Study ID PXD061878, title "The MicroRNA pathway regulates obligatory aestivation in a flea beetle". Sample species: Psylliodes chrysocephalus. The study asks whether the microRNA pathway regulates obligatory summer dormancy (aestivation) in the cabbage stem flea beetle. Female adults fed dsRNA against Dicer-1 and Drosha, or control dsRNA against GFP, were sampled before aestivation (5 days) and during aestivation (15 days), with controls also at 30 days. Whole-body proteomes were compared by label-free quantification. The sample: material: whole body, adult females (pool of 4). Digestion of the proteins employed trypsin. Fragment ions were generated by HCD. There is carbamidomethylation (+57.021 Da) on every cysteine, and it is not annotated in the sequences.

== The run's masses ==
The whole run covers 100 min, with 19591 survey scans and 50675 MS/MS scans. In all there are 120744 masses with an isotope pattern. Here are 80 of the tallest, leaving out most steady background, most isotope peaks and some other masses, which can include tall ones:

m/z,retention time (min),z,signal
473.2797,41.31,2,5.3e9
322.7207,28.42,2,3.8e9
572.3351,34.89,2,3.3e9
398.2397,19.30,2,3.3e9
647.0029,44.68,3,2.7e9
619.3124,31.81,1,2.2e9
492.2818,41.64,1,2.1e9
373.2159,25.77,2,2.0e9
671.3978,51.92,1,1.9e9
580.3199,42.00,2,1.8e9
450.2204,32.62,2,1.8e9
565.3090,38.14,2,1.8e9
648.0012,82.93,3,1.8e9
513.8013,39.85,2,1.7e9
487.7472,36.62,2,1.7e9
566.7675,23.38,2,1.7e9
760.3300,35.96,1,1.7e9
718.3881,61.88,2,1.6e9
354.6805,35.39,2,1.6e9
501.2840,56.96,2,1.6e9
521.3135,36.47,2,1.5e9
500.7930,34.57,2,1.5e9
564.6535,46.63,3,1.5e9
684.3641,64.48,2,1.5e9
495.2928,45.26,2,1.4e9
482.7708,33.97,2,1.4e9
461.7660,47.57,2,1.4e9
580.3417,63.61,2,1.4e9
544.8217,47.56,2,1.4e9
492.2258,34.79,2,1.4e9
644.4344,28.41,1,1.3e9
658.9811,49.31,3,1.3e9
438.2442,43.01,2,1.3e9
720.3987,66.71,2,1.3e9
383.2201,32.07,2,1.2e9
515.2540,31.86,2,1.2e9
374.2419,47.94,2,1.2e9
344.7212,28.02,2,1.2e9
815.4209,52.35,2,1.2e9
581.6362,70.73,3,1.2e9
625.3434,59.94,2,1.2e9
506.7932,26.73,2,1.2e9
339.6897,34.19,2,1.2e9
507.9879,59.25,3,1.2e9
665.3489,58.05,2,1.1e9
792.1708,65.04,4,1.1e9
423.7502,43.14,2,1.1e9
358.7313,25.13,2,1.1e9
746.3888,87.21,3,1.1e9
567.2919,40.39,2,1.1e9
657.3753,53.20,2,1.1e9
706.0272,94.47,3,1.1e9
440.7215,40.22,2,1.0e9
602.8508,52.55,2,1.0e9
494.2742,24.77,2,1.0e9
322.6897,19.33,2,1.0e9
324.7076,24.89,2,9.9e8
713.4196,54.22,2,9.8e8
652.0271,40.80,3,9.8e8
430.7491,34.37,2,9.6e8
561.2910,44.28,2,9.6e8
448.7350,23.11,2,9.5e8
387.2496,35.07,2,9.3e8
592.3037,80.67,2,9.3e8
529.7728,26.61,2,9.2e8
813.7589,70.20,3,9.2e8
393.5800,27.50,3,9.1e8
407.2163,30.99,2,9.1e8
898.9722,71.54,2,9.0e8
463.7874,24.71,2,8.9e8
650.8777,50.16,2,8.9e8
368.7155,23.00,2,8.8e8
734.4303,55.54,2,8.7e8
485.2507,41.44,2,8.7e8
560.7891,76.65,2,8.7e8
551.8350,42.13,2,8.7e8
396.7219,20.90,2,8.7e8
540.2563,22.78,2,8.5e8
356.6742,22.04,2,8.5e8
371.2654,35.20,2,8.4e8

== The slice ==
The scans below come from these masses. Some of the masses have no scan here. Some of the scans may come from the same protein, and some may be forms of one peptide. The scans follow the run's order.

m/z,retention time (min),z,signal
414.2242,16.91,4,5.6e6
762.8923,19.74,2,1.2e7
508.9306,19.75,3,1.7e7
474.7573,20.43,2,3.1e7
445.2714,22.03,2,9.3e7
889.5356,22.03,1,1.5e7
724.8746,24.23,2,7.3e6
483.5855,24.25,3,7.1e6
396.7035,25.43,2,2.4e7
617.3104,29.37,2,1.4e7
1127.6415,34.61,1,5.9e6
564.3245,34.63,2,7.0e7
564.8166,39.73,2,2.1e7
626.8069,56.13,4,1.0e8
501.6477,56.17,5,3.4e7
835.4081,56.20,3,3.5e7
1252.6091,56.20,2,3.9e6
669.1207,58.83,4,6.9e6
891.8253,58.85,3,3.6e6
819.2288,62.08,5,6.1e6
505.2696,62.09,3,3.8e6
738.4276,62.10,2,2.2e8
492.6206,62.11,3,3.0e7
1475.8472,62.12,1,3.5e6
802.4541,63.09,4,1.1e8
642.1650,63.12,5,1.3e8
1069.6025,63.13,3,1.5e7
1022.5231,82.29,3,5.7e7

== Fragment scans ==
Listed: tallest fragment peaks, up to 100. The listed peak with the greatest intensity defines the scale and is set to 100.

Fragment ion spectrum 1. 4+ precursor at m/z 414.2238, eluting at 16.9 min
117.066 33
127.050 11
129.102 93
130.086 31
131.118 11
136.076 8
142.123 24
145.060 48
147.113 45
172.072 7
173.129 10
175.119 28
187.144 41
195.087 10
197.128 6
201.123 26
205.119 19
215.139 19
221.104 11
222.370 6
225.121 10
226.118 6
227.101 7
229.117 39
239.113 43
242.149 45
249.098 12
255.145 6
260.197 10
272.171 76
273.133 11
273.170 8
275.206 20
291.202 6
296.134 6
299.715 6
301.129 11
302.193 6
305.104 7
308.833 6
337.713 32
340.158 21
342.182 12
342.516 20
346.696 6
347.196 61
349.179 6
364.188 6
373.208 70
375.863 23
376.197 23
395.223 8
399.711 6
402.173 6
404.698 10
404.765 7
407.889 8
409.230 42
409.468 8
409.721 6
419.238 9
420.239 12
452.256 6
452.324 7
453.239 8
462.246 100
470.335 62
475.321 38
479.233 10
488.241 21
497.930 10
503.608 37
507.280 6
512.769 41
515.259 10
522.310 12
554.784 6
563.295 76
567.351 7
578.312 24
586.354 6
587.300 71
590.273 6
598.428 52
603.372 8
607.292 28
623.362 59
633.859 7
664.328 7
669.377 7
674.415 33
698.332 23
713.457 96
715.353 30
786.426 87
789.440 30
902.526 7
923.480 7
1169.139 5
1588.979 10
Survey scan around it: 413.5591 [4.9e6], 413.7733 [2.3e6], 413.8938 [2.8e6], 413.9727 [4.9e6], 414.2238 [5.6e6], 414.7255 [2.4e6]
Peptide call: GSGNAHVQIDAQSIKK via the M+1 peak (0.98)
From: Apolipophorin (PSYICH_LOCUS3168, A0A9P0CET2)
Peak assignments:
| m/z | ion |
|---|---|
| 117.07 | a2 |
| 127.05 | b2-H2O |
| 129.10 | y1-H2O |
| 130.09 | y1-NH3 |
| 145.06 | b2 |
| 147.11 | y1 |
| 275.21 | y2 |
| 302.19 | y5++ |
| 337.71 | y6++ |
| 395.22 | y7++ |
| 409.47 | precursor-H2O++++ |
| 409.72 | precursor-H2O++++ iso1 |
| 475.32 | y4 |
| 503.61 | y14+++ |
| 507.28 | y9-NH3++ |
| 586.35 | y5-NH3 |
| 633.86 | y11++ |
| 669.38 | y12++ |
| 674.42 | y6 |
| 789.44 | y7 |
| 902.53 | y8 |

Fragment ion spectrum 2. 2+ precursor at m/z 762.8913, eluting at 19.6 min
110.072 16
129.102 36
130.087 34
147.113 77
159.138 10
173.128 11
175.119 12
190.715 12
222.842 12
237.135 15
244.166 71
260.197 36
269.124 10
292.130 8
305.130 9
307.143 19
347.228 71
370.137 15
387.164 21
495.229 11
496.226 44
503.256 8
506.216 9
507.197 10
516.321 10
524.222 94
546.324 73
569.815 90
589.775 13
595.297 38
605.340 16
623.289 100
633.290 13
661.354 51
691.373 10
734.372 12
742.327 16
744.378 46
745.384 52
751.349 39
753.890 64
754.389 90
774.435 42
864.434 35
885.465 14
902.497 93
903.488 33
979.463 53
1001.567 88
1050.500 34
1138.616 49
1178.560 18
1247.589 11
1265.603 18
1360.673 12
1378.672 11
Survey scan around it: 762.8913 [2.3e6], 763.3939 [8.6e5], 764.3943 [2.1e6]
Peptide call: GSGNAHVQIDAQSIK (0.99)
From: Apolipophorin (PSYICH_LOCUS3168, A0A9P0CET2)
Peak assignments:
| m/z | ion |
|---|---|
| 110.07 | imm. H |
| 129.10 | y1-H2O |
| 130.09 | y1-NH3 |
| 147.11 | y1 |
| 237.14 | internal-HV |
| 260.20 | y2 |
| 347.23 | y3 |
| 370.14 | b5-NH3 |
| 387.16 | b5 |
| 496.23 | a6 |
| 506.22 | b6-H2O |
| 507.20 | b6-NH3 |
| 524.22 | b6 |
| 546.32 | y5 |
| 569.82 | y10++ |
| 589.78 | b12++ |
| 595.30 | a7 |
| 605.34 | y11++ |
| 623.29 | b7 |
| 633.29 | b13++ |
| 661.35 | y6 |
| 734.37 | y14++ |
| 751.35 | b8 |
| 753.89 | precursor-H2O++ |
| 754.39 | precursor-NH3++ |
| 774.44 | y7 |
| 864.43 | b9 |
| 885.47 | y8-NH3 |
| 902.50 | y8 |
| 979.46 | b10 |
| 1001.57 | y9 |
| 1050.50 | b11 |
| 1138.62 | y10 |
| 1178.56 | b12 |
| 1247.59 | b13-H2O |
| 1265.60 | b13 |
| 1360.67 | b14-H2O |
| 1378.67 | b14 |

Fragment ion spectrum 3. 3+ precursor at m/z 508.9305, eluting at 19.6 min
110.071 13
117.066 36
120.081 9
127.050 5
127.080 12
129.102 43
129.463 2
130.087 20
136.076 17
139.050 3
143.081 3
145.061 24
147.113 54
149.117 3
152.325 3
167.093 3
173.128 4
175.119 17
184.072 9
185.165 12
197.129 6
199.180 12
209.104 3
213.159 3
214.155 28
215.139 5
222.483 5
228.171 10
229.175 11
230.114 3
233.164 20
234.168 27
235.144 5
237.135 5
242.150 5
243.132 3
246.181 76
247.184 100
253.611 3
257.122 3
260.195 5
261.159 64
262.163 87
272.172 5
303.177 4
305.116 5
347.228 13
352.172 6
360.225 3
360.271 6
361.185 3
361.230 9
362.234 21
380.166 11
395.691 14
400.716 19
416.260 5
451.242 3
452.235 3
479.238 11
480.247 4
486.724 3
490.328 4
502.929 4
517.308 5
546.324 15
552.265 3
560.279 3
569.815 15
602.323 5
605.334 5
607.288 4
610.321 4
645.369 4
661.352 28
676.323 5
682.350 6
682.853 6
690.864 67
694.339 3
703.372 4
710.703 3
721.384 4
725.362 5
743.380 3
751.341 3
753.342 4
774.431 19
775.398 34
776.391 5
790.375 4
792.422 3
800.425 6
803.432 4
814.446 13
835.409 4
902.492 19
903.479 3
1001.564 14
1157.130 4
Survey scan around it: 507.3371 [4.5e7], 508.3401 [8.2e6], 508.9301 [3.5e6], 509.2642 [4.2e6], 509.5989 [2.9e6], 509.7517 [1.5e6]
The same neutral mass as scan 2, at another charge and at about the same time. Shared peaks include that scan's y3, y5, y6, y7, y8, y9, y10++ and y11++.
Peptide call: GSGNAHVQIDAQSIK (0.99)
From: Apolipophorin (PSYICH_LOCUS3168, A0A9P0CET2)
Peak assignments:
| m/z | ion |
|---|---|
| 110.07 | imm. H |
| 117.07 | a2 |
| 127.05 | b2-H2O |
| 129.10 | y1-H2O |
| 130.09 | y1-NH3 |
| 145.06 | b2 |
| 147.11 | y1 |
| 184.07 | b3-H2O |
| 253.61 | b6-H2O++ |
| 260.20 | y2 |
| 347.23 | y3 |
| 380.17 | internal-GNAH |
| 502.93 | precursor-H2O+++ |
| 546.32 | y5 |
| 569.82 | y10++ |
| 605.33 | y11++ |
| 661.35 | y6 |
| 682.35 | y13-NH3++ |
| 682.85 | y13-NH3++ iso1 |
| 690.86 | y13++ |
| 751.34 | b8 |
| 774.43 | y7 |
| 902.49 | y8 |
| 1001.56 | y9 |

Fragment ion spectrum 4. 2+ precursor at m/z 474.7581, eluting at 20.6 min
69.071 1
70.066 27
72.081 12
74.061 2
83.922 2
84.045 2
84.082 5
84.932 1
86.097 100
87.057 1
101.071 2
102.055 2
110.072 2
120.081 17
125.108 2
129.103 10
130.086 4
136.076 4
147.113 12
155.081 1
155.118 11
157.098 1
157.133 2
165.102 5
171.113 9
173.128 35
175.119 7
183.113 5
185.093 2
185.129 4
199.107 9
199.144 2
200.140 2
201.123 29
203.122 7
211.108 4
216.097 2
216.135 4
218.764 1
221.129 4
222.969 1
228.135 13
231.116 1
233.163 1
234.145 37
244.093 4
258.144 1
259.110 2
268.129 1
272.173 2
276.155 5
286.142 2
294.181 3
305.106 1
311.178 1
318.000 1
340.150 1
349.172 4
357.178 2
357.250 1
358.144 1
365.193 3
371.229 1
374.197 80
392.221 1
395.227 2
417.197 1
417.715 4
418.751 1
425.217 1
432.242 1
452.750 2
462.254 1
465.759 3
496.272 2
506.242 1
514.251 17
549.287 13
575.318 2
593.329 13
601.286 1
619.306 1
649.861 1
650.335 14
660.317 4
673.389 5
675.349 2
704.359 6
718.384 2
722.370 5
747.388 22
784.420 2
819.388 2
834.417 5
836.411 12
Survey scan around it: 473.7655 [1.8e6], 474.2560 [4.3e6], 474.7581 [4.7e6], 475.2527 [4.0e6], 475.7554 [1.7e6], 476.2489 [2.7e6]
Peptide call: LSPTSLDSK via the M+1 peak (0.99)
From: Apolipophorin (PSYICH_LOCUS3168, A0A9P0CET2)
Peak assignments:
| m/z | ion |
|---|---|
| 70.07 | imm. P |
| 74.06 | imm. T |
| 84.08 | imm. K-NH3 |
| 86.10 | imm. L/I |
| 129.10 | y1-H2O |
| 130.09 | y1-NH3 |
| 147.11 | y1 |
| 157.10 | internal-SP-CO |
| 171.11 | internal-PT-CO |
| 173.13 | a2 |
| 183.11 | b2-H2O |
| 185.09 | internal-SP |
| 199.11 | internal-PT |
| 201.12 | b2 |
| 216.14 | y2-H2O |
| 234.15 | y2 |
| 268.13 | internal-SPT-H2O |
| 286.14 | internal-SPT |
| 349.17 | y3 |
| 365.19 | y7-H2O++ |
| 374.20 | y7++ |
| 417.20 | internal-TSLD |
| 417.72 | y8++ |
| 462.25 | y4 |
| 514.25 | internal-PTSLD |
| 549.29 | y5 |
| 601.29 | internal-PTSLDS |
| 650.34 | y6 |
| 747.39 | y7 |
| 834.42 | y8 |

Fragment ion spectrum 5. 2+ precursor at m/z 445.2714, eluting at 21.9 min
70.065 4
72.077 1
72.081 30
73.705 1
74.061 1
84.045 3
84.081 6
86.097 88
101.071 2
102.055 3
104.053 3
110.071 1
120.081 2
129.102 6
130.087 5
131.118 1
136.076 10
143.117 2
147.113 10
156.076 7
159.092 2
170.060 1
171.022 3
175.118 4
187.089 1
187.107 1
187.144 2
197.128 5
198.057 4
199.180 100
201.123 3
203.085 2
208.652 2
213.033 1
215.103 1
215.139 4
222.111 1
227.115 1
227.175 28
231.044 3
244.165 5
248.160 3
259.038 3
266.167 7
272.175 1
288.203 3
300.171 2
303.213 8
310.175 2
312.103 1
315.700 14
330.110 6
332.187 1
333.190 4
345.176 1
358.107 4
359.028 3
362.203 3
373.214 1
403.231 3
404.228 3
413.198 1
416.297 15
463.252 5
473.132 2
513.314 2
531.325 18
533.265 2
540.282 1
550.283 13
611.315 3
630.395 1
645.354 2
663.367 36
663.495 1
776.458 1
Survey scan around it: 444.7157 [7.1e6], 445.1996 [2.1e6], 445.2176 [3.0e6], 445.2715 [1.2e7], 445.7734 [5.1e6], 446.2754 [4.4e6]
Peptide call: LILSTNTK (0.99)
From: Apolipophorin (PSYICH_LOCUS3168, A0A9P0CET2)
Peak assignments:
| m/z | ion |
|---|---|
| 74.06 | imm. T |
| 84.08 | imm. K-NH3 |
| 86.10 | imm. L/I |
| 129.10 | y1-H2O |
| 130.09 | y1-NH3 |
| 147.11 | y1 |
| 199.18 | a2 |
| 201.12 | internal-LS |
| 227.18 | b2 |
| 248.16 | y2 |
| 332.19 | y6++ |
| 345.18 | y3-NH3 |
| 362.20 | y3 |
| 463.25 | y4 |
| 550.28 | y5 |
| 645.35 | y6-H2O |
| 663.37 | y6 |
| 776.46 | y7 |

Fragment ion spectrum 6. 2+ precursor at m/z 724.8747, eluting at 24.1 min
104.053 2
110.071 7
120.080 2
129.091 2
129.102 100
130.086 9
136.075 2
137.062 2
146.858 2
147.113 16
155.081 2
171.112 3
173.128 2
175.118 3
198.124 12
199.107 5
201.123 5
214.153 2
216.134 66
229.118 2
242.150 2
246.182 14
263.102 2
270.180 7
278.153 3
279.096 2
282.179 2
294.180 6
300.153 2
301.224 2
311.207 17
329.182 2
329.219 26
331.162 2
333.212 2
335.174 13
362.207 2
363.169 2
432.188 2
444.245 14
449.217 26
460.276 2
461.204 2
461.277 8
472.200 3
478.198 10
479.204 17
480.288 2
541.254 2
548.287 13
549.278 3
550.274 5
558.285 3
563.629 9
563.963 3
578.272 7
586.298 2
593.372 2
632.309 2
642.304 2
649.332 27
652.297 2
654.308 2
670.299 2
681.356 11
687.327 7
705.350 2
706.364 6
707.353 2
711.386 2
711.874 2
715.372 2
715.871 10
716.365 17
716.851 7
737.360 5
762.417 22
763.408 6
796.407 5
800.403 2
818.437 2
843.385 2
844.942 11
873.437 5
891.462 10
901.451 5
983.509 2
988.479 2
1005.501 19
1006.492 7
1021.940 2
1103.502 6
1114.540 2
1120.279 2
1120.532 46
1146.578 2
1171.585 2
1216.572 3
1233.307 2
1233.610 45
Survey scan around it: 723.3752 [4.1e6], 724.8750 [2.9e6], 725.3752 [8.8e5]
Peptide call: SKIDNELTVNGMK (0.99)
From: Apolipophorin (PSYICH_LOCUS3168, A0A9P0CET2)
Peak assignments:
| m/z | ion |
|---|---|
| 104.05 | imm. M |
| 129.10 | y1-H2O |
| 130.09 | y1-NH3 |
| 147.11 | y1 |
| 173.13 | internal-TV-CO |
| 198.12 | b2-H2O |
| 199.11 | b2-NH3 |
| 201.12 | internal-TV |
| 216.13 | b2 |
| 229.12 | internal-ID |
| 278.15 | y2 |
| 301.22 | a3 |
| 311.21 | b3-H2O |
| 329.22 | b3 |
| 335.17 | y3 |
| 432.19 | y4-NH3 |
| 444.25 | b4 |
| 449.22 | y4 |
| 472.20 | internal-IDNE |
| 541.25 | b5-NH3 |
| 548.29 | y5 |
| 549.28 | b10-NH3++ |
| 558.29 | b5 |
| 586.30 | b11++ |
| 632.31 | y6-NH3 |
| 649.33 | y6 |
| 670.30 | b6-NH3 |
| 681.36 | y12++ |
| 687.33 | b6 |
| 715.87 | precursor-H2O++ |
| 716.37 | precursor-NH3++ |
| 762.42 | y7 |
| 800.40 | b7 |
| 873.44 | y8-H2O |
| 891.46 | y8 |
| 901.45 | b8 |
| 983.51 | b9-NH3 |
| 988.48 | y9-NH3 |
| 1005.50 | y9 |
| 1103.50 | y10-NH3 |
| 1120.53 | y10 |
| 1171.59 | b11 |
| 1216.57 | y11-NH3 |
| 1233.61 | y11 |

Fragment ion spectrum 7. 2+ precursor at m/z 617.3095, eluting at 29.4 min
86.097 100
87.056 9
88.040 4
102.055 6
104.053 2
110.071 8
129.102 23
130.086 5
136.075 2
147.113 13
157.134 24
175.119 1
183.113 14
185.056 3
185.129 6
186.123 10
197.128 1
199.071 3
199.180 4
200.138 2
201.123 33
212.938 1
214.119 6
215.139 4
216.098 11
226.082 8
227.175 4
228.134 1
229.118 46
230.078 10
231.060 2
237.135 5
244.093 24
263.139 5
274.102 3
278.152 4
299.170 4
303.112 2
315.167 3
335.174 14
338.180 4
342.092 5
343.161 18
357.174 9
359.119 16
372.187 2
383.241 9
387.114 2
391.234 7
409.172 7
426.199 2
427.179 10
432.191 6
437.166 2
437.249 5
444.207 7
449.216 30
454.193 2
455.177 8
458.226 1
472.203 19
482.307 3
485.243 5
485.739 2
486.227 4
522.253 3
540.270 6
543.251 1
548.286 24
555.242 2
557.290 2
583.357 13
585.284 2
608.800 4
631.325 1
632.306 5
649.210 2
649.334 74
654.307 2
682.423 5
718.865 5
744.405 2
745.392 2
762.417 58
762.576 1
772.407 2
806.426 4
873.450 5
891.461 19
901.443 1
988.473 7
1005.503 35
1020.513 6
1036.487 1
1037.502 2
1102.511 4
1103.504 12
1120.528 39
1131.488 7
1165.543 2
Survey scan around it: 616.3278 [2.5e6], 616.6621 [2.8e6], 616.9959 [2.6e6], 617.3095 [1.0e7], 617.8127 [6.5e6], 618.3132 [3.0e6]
Relative to scan 6, the neutral mass is about 215.13 Da lighter. Shared peaks include that scan's y3, y4, y5, y6, y7, y8, y9 and y10. Shifted by that mass: that scan's b4 to 229.12 (b2 here), b5 to 343.16 (b3 here), b6 to 472.20 (b4 here), b7 to 585.28 (b5 here).
Peptide call: IDNELTVNGMK (0.99)
From: Apolipophorin (PSYICH_LOCUS3168, A0A9P0CET2)
Peak assignments:
| m/z | ion |
|---|---|
| 86.10 | imm. L/I |
| 87.06 | imm. N |
| 88.04 | imm. D |
| 102.06 | imm. E |
| 104.05 | imm. M |
| 129.10 | y1-H2O |
| 130.09 | y1-NH3 |
| 147.11 | y1 |
| 186.12 | internal-VN-CO |
| 197.13 | internal-LT-H2O |
| 201.12 | a2 |
| 214.12 | internal-VN |
| 215.14 | internal-LT |
| 216.10 | internal-NE-CO |
| 226.08 | internal-NE-H2O |
| 229.12 | b2 |
| 230.08 | internal-DN |
| 244.09 | internal-NE |
| 278.15 | y2 |
| 303.11 | internal-NGM |
| 315.17 | a3 |
| 335.17 | y3 |
| 343.16 | b3 |
| 357.17 | internal-NEL |
| 359.12 | internal-DNE |
| 372.19 | internal-TVNG |
| 432.19 | y4-NH3 |
| 444.21 | a4 |
| 449.22 | y4 |
| 454.19 | b4-H2O |
| 455.18 | b4-NH3 |
| 458.23 | internal-NELT |
| 472.20 | b4 |
| 548.29 | y5 |
| 557.29 | a5 |
| 585.28 | b5 |
| 608.80 | precursor-NH3++ |
| 631.33 | y6-H2O |
| 632.31 | y6-NH3 |
| 649.33 | y6 |
| 744.41 | y7-H2O |
| 745.39 | y7-NH3 |
| 762.42 | y7 |
| 873.45 | y8-H2O |
| 891.46 | y8 |
| 988.47 | y9-NH3 |
| 1005.50 | y9 |
| 1102.51 | y10-H2O |
| 1103.50 | y10-NH3 |
| 1120.53 | y10 |
Probable second peptide in the scan: AINIHGTVDDEVTVHVK/3 at m/z 616.33, with b2 185.13, b3 299.17, y3 383.24, y4 482.31, y5 583.36, y6 682.42, b11 1165.54

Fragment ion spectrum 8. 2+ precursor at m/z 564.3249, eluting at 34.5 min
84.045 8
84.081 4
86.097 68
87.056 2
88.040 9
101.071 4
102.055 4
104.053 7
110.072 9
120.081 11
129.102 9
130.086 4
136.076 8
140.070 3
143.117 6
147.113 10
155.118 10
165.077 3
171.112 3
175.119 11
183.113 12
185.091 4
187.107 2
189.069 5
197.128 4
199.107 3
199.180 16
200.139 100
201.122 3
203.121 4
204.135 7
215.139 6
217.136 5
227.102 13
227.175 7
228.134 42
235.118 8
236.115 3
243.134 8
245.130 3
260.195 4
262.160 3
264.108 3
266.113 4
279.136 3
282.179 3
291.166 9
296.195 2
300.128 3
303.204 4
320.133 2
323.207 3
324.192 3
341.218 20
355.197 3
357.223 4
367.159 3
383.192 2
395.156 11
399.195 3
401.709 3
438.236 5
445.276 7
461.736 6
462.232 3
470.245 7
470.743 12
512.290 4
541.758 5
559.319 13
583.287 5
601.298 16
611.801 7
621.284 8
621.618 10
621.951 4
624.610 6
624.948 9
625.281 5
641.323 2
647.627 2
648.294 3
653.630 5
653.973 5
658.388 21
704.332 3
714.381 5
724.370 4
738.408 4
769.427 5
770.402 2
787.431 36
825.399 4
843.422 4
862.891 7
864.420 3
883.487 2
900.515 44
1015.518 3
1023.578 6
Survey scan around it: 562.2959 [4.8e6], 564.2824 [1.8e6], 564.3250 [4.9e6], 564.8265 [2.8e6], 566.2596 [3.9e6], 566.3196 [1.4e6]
Peptide call: NLLEVNGQLK (0.99)
From: Apolipophorin (PSYICH_LOCUS3168, A0A9P0CET2)
Peak assignments:
| m/z | ion |
|---|---|
| 84.05 | imm. E-H2O |
| 84.08 | imm. K-NH3 |
| 86.10 | imm. L/I |
| 87.06 | a1 |
| 101.07 | imm. Q |
| 102.06 | imm. E |
| 129.10 | y1-H2O |
| 130.09 | y1-NH3 |
| 147.11 | y1 |
| 199.18 | internal-LL-CO |
| 200.14 | a2 |
| 215.14 | internal-LE-CO |
| 227.18 | internal-LL |
| 228.13 | b2 |
| 243.13 | internal-LE |
| 260.20 | y2 |
| 300.13 | internal-NGQ |
| 323.21 | b3-H2O |
| 324.19 | b3-NH3 |
| 341.22 | b3 |
| 399.20 | internal-VNGQ |
| 445.28 | y4 |
| 559.32 | y5 |
| 658.39 | y6 |
| 769.43 | y7-H2O |
| 770.40 | y7-NH3 |
| 787.43 | y7 |
| 883.49 | y8-NH3 |
| 900.52 | y8 |

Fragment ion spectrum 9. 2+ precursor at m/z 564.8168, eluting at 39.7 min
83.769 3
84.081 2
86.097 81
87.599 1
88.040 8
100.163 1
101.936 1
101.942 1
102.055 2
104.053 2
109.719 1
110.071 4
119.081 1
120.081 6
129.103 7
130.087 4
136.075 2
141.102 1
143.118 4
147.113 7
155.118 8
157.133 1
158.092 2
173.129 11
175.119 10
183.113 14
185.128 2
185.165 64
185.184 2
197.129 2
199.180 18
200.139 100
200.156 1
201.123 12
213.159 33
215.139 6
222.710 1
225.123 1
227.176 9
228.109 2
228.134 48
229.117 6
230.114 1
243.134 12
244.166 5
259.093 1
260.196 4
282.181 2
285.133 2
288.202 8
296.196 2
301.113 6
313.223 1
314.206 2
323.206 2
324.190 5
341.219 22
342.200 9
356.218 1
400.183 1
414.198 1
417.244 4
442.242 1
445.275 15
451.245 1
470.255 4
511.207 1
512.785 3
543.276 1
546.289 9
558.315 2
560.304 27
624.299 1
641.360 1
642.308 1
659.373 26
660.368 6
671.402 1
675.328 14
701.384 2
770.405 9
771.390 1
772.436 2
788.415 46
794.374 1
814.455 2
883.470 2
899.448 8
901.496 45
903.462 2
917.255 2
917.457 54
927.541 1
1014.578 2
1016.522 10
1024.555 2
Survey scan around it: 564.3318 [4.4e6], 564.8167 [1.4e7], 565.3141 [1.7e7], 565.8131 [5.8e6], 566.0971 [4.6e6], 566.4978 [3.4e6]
Compared with scan 8, this peptide measures about 0.98 Da heavier. The peaks in common include scan 8's b2, b3, y1, y2 and y4. Moved by the same mass: scan 8's y5 to 560.30, y6 to 659.37, y7 to 788.42, y8 to 901.50.
Peptide call: NLLEVN(+0.98)GQLK (0.99)
From: Apolipophorin (PSYICH_LOCUS3168, A0A9P0CET2)
Peak assignments:
| m/z | ion |
|---|---|
| 84.08 | imm. K-NH3 |
| 86.10 | imm. L/I |
| 102.06 | imm. E |
| 129.10 | y1-H2O |
| 130.09 | y1-NH3 |
| 147.11 | y1 |
| 199.18 | internal-LL-CO |
| 200.14 | a2 |
| 201.12 | internal-EV-CO |
| 215.14 | internal-LE-CO |
| 225.12 | internal-LE-H2O |
| 227.18 | internal-LL |
| 228.13 | b2 |
| 229.12 | internal-EV |
| 243.13 | internal-LE |
| 260.20 | y2 |
| 301.11 | internal-N(+0.98)GQ |
| 313.22 | a3 |
| 323.21 | b3-H2O |
| 324.19 | b3-NH3 |
| 341.22 | b3 |
| 342.20 | internal-LEV |
| 356.22 | internal-LLE |
| 400.18 | internal-VN(+0.98)GQ |
| 414.20 | internal-N(+0.98)GQL |
| 442.24 | y8-H2O++ |
| 445.28 | y4 |
| 451.25 | y8++ |
| 470.26 | b4 |
| 543.28 | y5-NH3 |
| 560.30 | y5 |
| 659.37 | y6 |
| 770.41 | y7-H2O |
| 771.39 | y7-NH3 |
| 788.42 | y7 |
| 901.50 | y8 |
| 1014.58 | y9 |

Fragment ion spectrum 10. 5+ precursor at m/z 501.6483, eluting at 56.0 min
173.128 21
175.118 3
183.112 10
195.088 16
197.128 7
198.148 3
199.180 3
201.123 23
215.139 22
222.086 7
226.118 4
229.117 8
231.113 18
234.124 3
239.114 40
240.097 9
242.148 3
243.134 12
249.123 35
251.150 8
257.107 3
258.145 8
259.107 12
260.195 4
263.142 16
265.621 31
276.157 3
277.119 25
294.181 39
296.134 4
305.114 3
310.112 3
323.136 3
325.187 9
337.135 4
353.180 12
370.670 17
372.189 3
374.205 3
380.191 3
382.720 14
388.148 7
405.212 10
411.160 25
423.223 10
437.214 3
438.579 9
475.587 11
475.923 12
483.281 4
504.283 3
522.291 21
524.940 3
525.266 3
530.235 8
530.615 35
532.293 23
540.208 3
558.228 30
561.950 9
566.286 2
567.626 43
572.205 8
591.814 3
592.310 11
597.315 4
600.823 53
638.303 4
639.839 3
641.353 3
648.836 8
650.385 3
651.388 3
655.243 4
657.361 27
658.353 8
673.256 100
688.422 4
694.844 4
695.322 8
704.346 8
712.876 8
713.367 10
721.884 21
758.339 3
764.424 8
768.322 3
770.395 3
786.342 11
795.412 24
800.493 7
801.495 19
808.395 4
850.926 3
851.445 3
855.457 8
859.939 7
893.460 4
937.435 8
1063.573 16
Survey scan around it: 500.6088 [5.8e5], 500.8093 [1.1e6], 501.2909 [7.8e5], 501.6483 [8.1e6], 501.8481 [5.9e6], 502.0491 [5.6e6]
Peptide call: THGDFDLEFEIHGLENKVEFK (0.99)
From: Apolipophorin (PSYICH_LOCUS3168, A0A9P0CET2)
Peak assignments:
| m/z | ion |
|---|---|
| 195.09 | internal-HG |
| 201.12 | internal-DL-CO |
| 215.14 | internal-LE-CO |
| 229.12 | internal-DL |
| 239.11 | b2 |
| 243.13 | internal-LE |
| 249.12 | internal-EF-CO |
| 251.15 | internal-IH |
| 259.11 | internal-EF-H2O |
| 277.12 | internal-EF |
| 294.18 | y2 |
| 296.13 | b3 |
| 310.11 | internal-HGD |
| 337.14 | b6++ |
| 372.19 | internal-ENK |
| 374.21 | y6-NH3++ |
| 380.19 | internal-EIH |
| 382.72 | y6++ |
| 405.21 | y3-H2O |
| 411.16 | b4 |
| 423.22 | y3 |
| 437.21 | internal-EIHG |
| 438.58 | y11+++ |
| 504.28 | y4-H2O |
| 522.29 | y4 |
| 530.24 | a5 |
| 530.62 | y13+++ |
| 532.29 | y9++ |
| 558.23 | b5 |
| 591.81 | y10-H2O++ |
| 592.31 | y10-NH3++ |
| 600.82 | y10++ |
| 650.39 | y5 |
| 655.24 | b6-H2O |
| 657.36 | y11++ |
| 673.26 | b6 |
| 712.88 | y12-H2O++ |
| 713.37 | y12-NH3++ |
| 721.88 | y12++ |
| 764.42 | y6 |
| 768.32 | b7-H2O |
| 786.34 | b7 |
| 795.41 | y13++ |
| 850.93 | y14-H2O++ |
| 859.94 | y14++ |
| 893.46 | y7 |
| 1063.57 | y9 |

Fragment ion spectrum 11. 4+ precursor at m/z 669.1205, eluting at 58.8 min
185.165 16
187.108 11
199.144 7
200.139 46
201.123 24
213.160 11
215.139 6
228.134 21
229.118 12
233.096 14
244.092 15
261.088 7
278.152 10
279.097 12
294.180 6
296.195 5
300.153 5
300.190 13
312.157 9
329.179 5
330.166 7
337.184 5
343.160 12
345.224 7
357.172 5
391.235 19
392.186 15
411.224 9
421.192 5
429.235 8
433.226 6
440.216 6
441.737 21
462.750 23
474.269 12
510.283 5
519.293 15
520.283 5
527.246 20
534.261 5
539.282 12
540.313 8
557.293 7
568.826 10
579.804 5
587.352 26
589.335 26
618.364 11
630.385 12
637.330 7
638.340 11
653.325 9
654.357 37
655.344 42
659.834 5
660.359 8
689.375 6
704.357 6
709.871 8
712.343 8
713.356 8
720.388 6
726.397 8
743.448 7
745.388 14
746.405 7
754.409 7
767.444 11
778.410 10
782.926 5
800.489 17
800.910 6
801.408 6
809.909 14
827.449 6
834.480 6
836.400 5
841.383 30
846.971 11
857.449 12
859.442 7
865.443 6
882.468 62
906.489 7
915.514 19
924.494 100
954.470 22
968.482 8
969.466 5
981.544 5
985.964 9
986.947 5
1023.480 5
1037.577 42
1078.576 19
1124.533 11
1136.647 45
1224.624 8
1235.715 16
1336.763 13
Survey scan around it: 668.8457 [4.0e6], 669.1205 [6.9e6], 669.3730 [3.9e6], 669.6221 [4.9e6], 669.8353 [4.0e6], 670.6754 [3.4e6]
Peptide call: NIKPSNIDVGADLTVVLPTHPTPFK (0.99)
From: Apolipophorin (PSYICH_LOCUS3168, A0A9P0CET2)
Peak assignments:
| m/z | ion |
|---|---|
| 185.17 | internal-VL-CO |
| 199.14 | internal-VV |
| 200.14 | a2 |
| 201.12 | internal-TV |
| 213.16 | internal-VL |
| 215.14 | internal-LT |
| 228.13 | b2 |
| 229.12 | internal-ID |
| 244.09 | internal-GAD |
| 294.18 | y2 |
| 300.15 | internal-ADL |
| 300.19 | internal-TVV |
| 312.16 | internal-DLT-H2O |
| 330.17 | internal-DLT |
| 343.16 | internal-NID |
| 391.24 | y3 |
| 429.24 | internal-DLTV |
| 433.23 | b8-NH3++ |
| 441.74 | b8++ |
| 462.75 | y8++ |
| 474.27 | y4-H2O |
| 510.28 | y9-H2O++ |
| 519.29 | y9++ |
| 527.25 | internal-PSNID |
| 540.31 | b5 |
| 568.83 | y10++ |
| 589.34 | y5 |
| 618.36 | y11++ |
| 637.33 | b6-NH3 |
| 654.36 | b6 |
| 726.40 | y6 |
| 767.44 | b7 |
| 827.45 | y7 |
| 846.97 | y16++ |
| 865.44 | b8-NH3 |
| 882.47 | b8 |
| 906.49 | y8-H2O |
| 924.49 | y8 |
| 981.54 | b9 |
| 1037.58 | y9 |
| 1136.65 | y10 |
| 1224.62 | b12 |
| 1235.72 | y11 |
| 1336.76 | y12 |

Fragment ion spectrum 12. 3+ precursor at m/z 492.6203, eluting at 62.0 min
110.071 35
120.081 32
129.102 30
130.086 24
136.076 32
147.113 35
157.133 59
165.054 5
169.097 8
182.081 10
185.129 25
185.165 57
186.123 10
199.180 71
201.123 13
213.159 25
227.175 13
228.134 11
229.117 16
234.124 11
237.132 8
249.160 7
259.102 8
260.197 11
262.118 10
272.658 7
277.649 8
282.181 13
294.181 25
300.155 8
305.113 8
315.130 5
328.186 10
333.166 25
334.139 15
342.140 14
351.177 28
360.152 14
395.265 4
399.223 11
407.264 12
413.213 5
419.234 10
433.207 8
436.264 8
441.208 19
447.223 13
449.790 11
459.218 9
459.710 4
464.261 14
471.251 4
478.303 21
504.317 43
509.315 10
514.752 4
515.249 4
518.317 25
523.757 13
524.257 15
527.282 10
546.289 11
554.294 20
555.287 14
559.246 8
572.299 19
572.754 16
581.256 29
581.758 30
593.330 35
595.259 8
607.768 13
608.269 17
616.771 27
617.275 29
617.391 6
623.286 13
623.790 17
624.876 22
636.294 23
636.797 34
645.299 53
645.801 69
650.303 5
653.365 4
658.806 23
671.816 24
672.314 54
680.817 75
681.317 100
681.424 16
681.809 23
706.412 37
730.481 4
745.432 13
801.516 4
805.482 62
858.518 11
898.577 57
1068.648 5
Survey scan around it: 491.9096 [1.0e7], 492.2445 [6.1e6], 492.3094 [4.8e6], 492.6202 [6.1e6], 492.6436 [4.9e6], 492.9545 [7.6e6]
Peptide call: VISGNTVVIDAFIK (0.99)
From: Apolipophorin (PSYICH_LOCUS3168, A0A9P0CET2)
Peak assignments:
| m/z | ion |
|---|---|
| 120.08 | imm. F |
| 129.10 | y1-H2O |
| 130.09 | y1-NH3 |
| 147.11 | y1 |
| 185.17 | a2 |
| 213.16 | b2 |
| 259.10 | internal-SGN |
| 260.20 | y2 |
| 282.18 | b3-H2O |
| 300.16 | internal-IDA |
| 328.19 | internal-VID |
| 334.14 | internal-DAF |
| 360.15 | internal-SGNT |
| 399.22 | internal-VIDA |
| 407.26 | y3 |
| 447.22 | internal-IDAF |
| 471.25 | b5 |
| 478.30 | y4 |
| 554.29 | b6-H2O |
| 572.30 | b6 |
| 593.33 | y5 |
| 653.37 | b7-H2O |
| 706.41 | y6 |
| 805.48 | y7 |
Probable second peptide in the scan: LLNVHPALLPLFK/3 at m/z 492.31, with b2 227.18, y2 294.18, y4 504.32, y6 730.48, b7 745.43, b8 858.52, y8 898.58, b10 1068.65

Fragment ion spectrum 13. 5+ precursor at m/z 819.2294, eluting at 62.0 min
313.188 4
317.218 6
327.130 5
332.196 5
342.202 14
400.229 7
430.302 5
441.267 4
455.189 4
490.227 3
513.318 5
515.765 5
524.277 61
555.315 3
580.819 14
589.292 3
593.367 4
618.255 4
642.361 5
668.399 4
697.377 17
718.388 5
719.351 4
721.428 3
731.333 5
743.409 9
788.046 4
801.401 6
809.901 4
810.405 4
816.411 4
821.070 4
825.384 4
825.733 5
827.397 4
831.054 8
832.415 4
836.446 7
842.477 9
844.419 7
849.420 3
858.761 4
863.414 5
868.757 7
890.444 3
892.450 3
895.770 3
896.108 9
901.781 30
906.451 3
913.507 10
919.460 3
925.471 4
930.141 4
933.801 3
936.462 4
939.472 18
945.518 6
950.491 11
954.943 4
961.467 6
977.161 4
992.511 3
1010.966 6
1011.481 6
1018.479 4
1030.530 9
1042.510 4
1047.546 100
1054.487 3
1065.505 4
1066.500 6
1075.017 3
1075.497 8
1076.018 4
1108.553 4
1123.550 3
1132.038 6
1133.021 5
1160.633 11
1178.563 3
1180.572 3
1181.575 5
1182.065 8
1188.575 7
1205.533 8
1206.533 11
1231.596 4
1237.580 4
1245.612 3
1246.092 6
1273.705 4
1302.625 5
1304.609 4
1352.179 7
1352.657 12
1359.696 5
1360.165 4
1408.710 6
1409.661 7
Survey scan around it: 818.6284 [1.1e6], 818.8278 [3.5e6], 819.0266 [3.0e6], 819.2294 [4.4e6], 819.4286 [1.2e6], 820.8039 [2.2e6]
Peptide call: VLEVNLQGNKNWNEADGKHNAEIEIILPNDQYLLGK via the M+3 peak (0.50); else VLEVNLQGNKNWN(+0.98)EADGKHNAEIEIILPNDQYLLGK via the M+2 peak (0.10); else VLEVNLQGNKN(+0.98)WNEADGKHNAEIEIILPNDQYLLGK via the M+2 peak (0.10); else VLEVNLQGN(+0.98)KNWNEADGKHNAEIEIILPNDQYLLGK via the M+2 peak (0.10)
Either deamidation, or the instrument picked a heavier isotope.
From: Apolipophorin (PSYICH_LOCUS3168, A0A9P0CET2), if the peptide is right
Peak assignments, assuming the first:
| m/z | ion |
|---|---|
| 317.22 | y3 |
| 327.13 | internal-PND |
| 342.20 | b3 |
| 430.30 | y4 |
| 441.27 | b4 |
| 455.19 | internal-PNDQ |
| 515.77 | y9-NH3++ |
| 524.28 | y9++ |
| 555.32 | b5 |
| 580.82 | y10++ |
| 593.37 | y5 |
| 618.26 | internal-PNDQY |
| 668.40 | b6 |
| 721.43 | y6 |
| 731.33 | internal-PNDQYL |
| 821.07 | b22+++ |
| 836.45 | y7 |
| 858.76 | b23+++ |
| 901.78 | b24+++ |
| 939.47 | b25+++ |
| 950.49 | y8 |
| 977.16 | b26+++ |
| 1030.53 | y9-NH3 |
| 1047.55 | y9 |
| 1160.63 | y10 |
| 1273.71 | y11 |
| 1352.18 | b24++ |
| 1408.71 | b25++ |

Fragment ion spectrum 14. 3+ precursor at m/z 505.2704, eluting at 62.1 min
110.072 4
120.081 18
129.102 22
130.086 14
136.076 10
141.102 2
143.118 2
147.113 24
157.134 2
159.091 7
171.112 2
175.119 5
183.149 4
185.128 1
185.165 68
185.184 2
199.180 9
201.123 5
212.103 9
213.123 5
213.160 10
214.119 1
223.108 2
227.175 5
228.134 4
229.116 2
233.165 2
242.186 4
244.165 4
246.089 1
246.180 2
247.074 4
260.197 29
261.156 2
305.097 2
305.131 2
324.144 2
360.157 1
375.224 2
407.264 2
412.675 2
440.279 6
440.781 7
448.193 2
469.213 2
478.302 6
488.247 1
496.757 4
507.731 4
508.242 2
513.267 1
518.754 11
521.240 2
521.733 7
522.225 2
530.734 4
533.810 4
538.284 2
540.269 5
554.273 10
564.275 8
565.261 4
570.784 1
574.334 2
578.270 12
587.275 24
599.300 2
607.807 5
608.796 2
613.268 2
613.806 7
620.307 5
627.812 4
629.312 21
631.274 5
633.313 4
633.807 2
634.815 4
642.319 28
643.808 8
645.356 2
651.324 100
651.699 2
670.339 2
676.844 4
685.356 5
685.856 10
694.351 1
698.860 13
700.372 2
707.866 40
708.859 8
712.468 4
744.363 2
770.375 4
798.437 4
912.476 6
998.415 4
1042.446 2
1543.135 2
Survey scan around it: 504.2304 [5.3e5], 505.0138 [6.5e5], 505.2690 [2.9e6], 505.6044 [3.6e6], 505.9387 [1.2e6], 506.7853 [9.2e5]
Compared with scan 12, the neutral mass is about 37.95 Da heavier. The peaks in common include that scan's b2, y1, y2, y3 and y4. Shifted by that mass: scan 12's y5 to 631.27, y6 to 744.36.
Peptide call: VISGNTVVIDAFIK and a calcium ion in place of two protons (+37.947 Da), position not fixed by the fragments (0.90)
From: Apolipophorin (PSYICH_LOCUS3168, A0A9P0CET2)
Peak assignments:
| m/z | ion |
|---|---|
| 120.08 | imm. F |
| 129.10 | y1-H2O |
| 130.09 | y1-NH3 |
| 147.11 | y1 |
| 185.17 | a2 |
| 201.12 | internal-IS |
| 213.16 | b2 |
| 242.19 | y2-H2O |
| 260.20 | y2 |
| 407.26 | y3 |
| 478.30 | y4 |
| 513.27 | y9-H2O++ |
| 570.78 | y10-NH3++ |
| 599.30 | y11-NH3++ |
| 607.81 | y11++ |
| 613.27 | y5-H2O |
| 631.27 | y5 |
| 642.32 | y12-H2O++ |
| 651.32 | y12++ |
| 698.86 | y13-H2O++ |
| 707.87 | y13++ |
| 744.36 | y6 |

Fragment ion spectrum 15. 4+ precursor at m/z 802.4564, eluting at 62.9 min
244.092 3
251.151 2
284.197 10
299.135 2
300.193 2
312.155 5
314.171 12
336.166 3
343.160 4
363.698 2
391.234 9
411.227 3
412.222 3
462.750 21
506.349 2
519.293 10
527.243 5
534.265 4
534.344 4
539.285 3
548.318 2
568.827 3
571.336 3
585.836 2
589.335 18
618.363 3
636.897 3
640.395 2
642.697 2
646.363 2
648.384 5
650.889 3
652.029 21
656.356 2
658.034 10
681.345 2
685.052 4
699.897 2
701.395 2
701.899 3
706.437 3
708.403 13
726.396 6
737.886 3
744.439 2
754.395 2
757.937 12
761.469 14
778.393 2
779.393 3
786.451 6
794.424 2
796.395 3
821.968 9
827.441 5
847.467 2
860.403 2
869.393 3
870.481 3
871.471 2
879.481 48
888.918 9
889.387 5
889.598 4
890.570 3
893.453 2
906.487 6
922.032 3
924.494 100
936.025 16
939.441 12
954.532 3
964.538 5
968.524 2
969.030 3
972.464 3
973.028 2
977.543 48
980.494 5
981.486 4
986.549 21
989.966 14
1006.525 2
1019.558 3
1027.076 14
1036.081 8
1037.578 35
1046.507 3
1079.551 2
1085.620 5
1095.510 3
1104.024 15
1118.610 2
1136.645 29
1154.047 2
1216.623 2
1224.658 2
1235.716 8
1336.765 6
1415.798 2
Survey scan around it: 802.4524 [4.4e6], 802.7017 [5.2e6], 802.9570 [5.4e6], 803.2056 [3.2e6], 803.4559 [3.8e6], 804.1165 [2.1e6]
Against scan 11, the neutral mass is about 533.34 Da heavier. Recurring here: that scan's y8++, y9, y9++, y10, y10++, y11, y11++ and y12. Moved by the same mass, divided by the ion's charge: scan 11's b2 to 761.47 (b7 here), b8 to 1415.80 (b13 here), b8++ to 708.40 (b13++ here).
Peptide call: GLILHNIKPSNIDVGADLTVVLPTHPTPFK (0.99)
From: Apolipophorin (PSYICH_LOCUS3168, A0A9P0CET2)
Peak assignments:
| m/z | ion |
|---|---|
| 244.09 | internal-GAD |
| 251.15 | internal-LH |
| 284.20 | b3 |
| 299.14 | internal-PSN |
| 300.19 | internal-TVV |
| 336.17 | internal-PTH |
| 343.16 | internal-NID |
| 363.70 | y6++ |
| 391.23 | y3 |
| 412.22 | internal-PSNI |
| 462.75 | y8++ |
| 506.35 | a5 |
| 519.29 | y9++ |
| 527.24 | internal-PSNID |
| 534.27 | internal-PTHPT |
| 534.34 | b5 |
| 548.32 | b16+++ |
| 568.83 | y10++ |
| 585.84 | b11-NH3++ |
| 589.34 | y5 |
| 618.36 | y11++ |
| 648.38 | b6 |
| 650.89 | b12++ |
| 658.03 | b19+++ |
| 699.90 | b13-NH3++ |
| 708.40 | b13++ |
| 726.40 | y6 |
| 744.44 | b7-NH3 |
| 757.94 | b14++ |
| 761.47 | b7 |
| 786.45 | b15++ |
| 821.97 | b16++ |
| 827.44 | y7 |
| 870.48 | b17-H2O++ |
| 879.48 | b17++ |
| 906.49 | y8-H2O |
| 924.49 | y8 |
| 936.03 | b18++ |
| 977.54 | b19-H2O++ |
| 986.55 | b19++ |
| 1019.56 | y9-H2O |
| 1027.08 | b20-H2O++ |
| 1036.08 | b20++ |
| 1037.58 | y9 |
| 1085.62 | b21++ |
| 1136.65 | y10 |
| 1235.72 | y11 |
| 1336.77 | y12 |
| 1415.80 | b13 |

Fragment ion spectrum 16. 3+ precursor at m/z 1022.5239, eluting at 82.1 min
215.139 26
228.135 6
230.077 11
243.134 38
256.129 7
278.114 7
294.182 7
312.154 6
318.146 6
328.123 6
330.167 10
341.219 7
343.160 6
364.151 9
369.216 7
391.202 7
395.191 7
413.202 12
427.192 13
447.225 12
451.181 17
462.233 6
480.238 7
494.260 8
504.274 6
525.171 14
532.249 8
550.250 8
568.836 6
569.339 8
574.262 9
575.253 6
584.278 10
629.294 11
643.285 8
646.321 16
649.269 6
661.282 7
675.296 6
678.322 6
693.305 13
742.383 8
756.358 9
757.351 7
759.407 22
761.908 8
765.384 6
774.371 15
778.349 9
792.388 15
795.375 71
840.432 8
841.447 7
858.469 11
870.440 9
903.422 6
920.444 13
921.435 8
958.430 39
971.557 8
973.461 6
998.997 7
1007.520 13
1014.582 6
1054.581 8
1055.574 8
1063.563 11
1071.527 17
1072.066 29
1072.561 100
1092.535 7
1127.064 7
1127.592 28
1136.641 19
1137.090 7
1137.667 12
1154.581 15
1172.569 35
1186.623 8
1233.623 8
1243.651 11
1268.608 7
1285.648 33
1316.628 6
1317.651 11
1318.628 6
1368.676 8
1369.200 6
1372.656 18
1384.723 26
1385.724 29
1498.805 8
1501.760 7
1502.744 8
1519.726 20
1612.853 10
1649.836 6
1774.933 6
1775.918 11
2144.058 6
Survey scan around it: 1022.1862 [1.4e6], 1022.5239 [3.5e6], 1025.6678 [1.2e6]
Peptide call: LESTFDVQPGTIYNIVLTLYPNHGQDK via the M+3 peak (0.75); else LESTFDVQPGTIYN(+0.98)IVLTLYPNHGQDK via the M+2 peak (0.25)
Either deamidation, or the instrument picked a heavier isotope.
From: Apolipophorin (PSYICH_LOCUS3168, A0A9P0CET2)
Peak assignments, assuming the first:
| m/z | ion |
|---|---|
| 215.14 | a2 |
| 228.14 | internal-VQ |
| 243.13 | b2 |
| 256.13 | internal-PGT |
| 278.11 | internal-YN |
| 312.15 | b3-H2O |
| 330.17 | b3 |
| 343.16 | internal-DVQ |
| 364.15 | internal-TFD |
| 369.22 | internal-PGTI |
| 413.20 | b4-H2O |
| 447.23 | y4 |
| 451.18 | internal-STFD |
| 584.28 | y5 |
| 646.32 | internal-PGTIYN |
| 649.27 | internal-PNHGQD |
| 675.30 | b6-H2O |
| 693.31 | b6 |
| 774.37 | b7-H2O |
| 778.35 | y7-NH3 |
| 792.39 | b7 |
| 795.38 | y7 |
| 903.42 | b8-NH3 |
| 920.44 | b8 |
| 958.43 | y8 |
| 1063.56 | y19-NH3++ |
| 1071.53 | y9 |
| 1072.07 | y19++ |
| 1072.56 | y19++ iso1 |
| 1127.59 | y20-NH3++ |
| 1154.58 | y10-H2O |
| 1172.57 | y10 |
| 1268.61 | y11-NH3 |
| 1285.65 | y11 |
| 1384.72 | y12 |
| 1385.72 | y12 iso1 |
| 1774.93 | y15 |

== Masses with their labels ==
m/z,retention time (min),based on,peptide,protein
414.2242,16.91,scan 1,GSGNAHVQIDAQSIKK via the M+1 peak,Apolipophorin (A0A9P0CET2)
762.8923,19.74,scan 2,GSGNAHVQIDAQSIK,Apolipophorin (A0A9P0CET2)
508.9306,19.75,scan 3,GSGNAHVQIDAQSIK,Apolipophorin (A0A9P0CET2)
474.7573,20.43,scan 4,LSPTSLDSK via the M+1 peak,Apolipophorin (A0A9P0CET2)
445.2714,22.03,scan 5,LILSTNTK,Apolipophorin (A0A9P0CET2)
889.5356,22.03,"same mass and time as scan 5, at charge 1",LILSTNTK,Apolipophorin (A0A9P0CET2)
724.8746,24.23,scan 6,SKIDNELTVNGMK,Apolipophorin (A0A9P0CET2)
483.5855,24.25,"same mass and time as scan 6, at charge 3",SKIDNELTVNGMK,Apolipophorin (A0A9P0CET2)
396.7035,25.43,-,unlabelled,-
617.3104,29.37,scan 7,IDNELTVNGMK,Apolipophorin (A0A9P0CET2)
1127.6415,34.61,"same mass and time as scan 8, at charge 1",NLLEVNGQLK,Apolipophorin (A0A9P0CET2)
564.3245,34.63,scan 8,NLLEVNGQLK,Apolipophorin (A0A9P0CET2)
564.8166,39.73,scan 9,NLLEVN(+0.98)GQLK,Apolipophorin (A0A9P0CET2)
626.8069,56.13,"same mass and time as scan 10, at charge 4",THGDFDLEFEIHGLENKVEFK,Apolipophorin (A0A9P0CET2)
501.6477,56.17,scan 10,THGDFDLEFEIHGLENKVEFK,Apolipophorin (A0A9P0CET2)
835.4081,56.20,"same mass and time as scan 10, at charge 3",THGDFDLEFEIHGLENKVEFK,Apolipophorin (A0A9P0CET2)
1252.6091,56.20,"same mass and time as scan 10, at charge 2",THGDFDLEFEIHGLENKVEFK,Apolipophorin (A0A9P0CET2)
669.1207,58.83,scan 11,NIKPSNIDVGADLTVVLPTHPTPFK,Apolipophorin (A0A9P0CET2)
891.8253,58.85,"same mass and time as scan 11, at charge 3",NIKPSNIDVGADLTVVLPTHPTPFK,Apolipophorin (A0A9P0CET2)
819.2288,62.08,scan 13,VLEVNLQGNKNWNEADGKHNAEIEIILPNDQYLLGK via the M+3 peak (uncertain),"Apolipophorin (A0A9P0CET2), if the peptide is right"
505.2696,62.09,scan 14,"VISGNTVVIDAFIK, carrying a calcium ion in place of two protons (+37.947 Da) at an undetermined site",Apolipophorin (A0A9P0CET2)
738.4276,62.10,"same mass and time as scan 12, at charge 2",VISGNTVVIDAFIK,Apolipophorin (A0A9P0CET2)
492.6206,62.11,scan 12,VISGNTVVIDAFIK,Apolipophorin (A0A9P0CET2)
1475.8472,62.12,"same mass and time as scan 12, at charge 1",VISGNTVVIDAFIK,Apolipophorin (A0A9P0CET2)
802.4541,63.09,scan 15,GLILHNIKPSNIDVGADLTVVLPTHPTPFK,Apolipophorin (A0A9P0CET2)
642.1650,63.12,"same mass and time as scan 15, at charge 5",GLILHNIKPSNIDVGADLTVVLPTHPTPFK,Apolipophorin (A0A9P0CET2)
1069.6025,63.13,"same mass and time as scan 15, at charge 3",GLILHNIKPSNIDVGADLTVVLPTHPTPFK,Apolipophorin (A0A9P0CET2)
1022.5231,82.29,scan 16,LESTFDVQPGTIYNIVLTLYPNHGQDK via the M+3 peak (uncertain),Apolipophorin (A0A9P0CET2)

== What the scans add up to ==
- Scans 1, 2, 3, 4, 5, 6, 7, 8, 9, 10, 11, 12, 14, 15 and 16: 12 peptides of Apolipophorin (PSYICH_LOCUS3168, A0A9P0CET2). These scans cover residues 1299-1319, 1330-1342, 1347-1376, 1394-1407, 1424-1433, 1437-1452, 1456-1482 and 1486-1502 of its 3356 residues. Scan 13 may belong here too.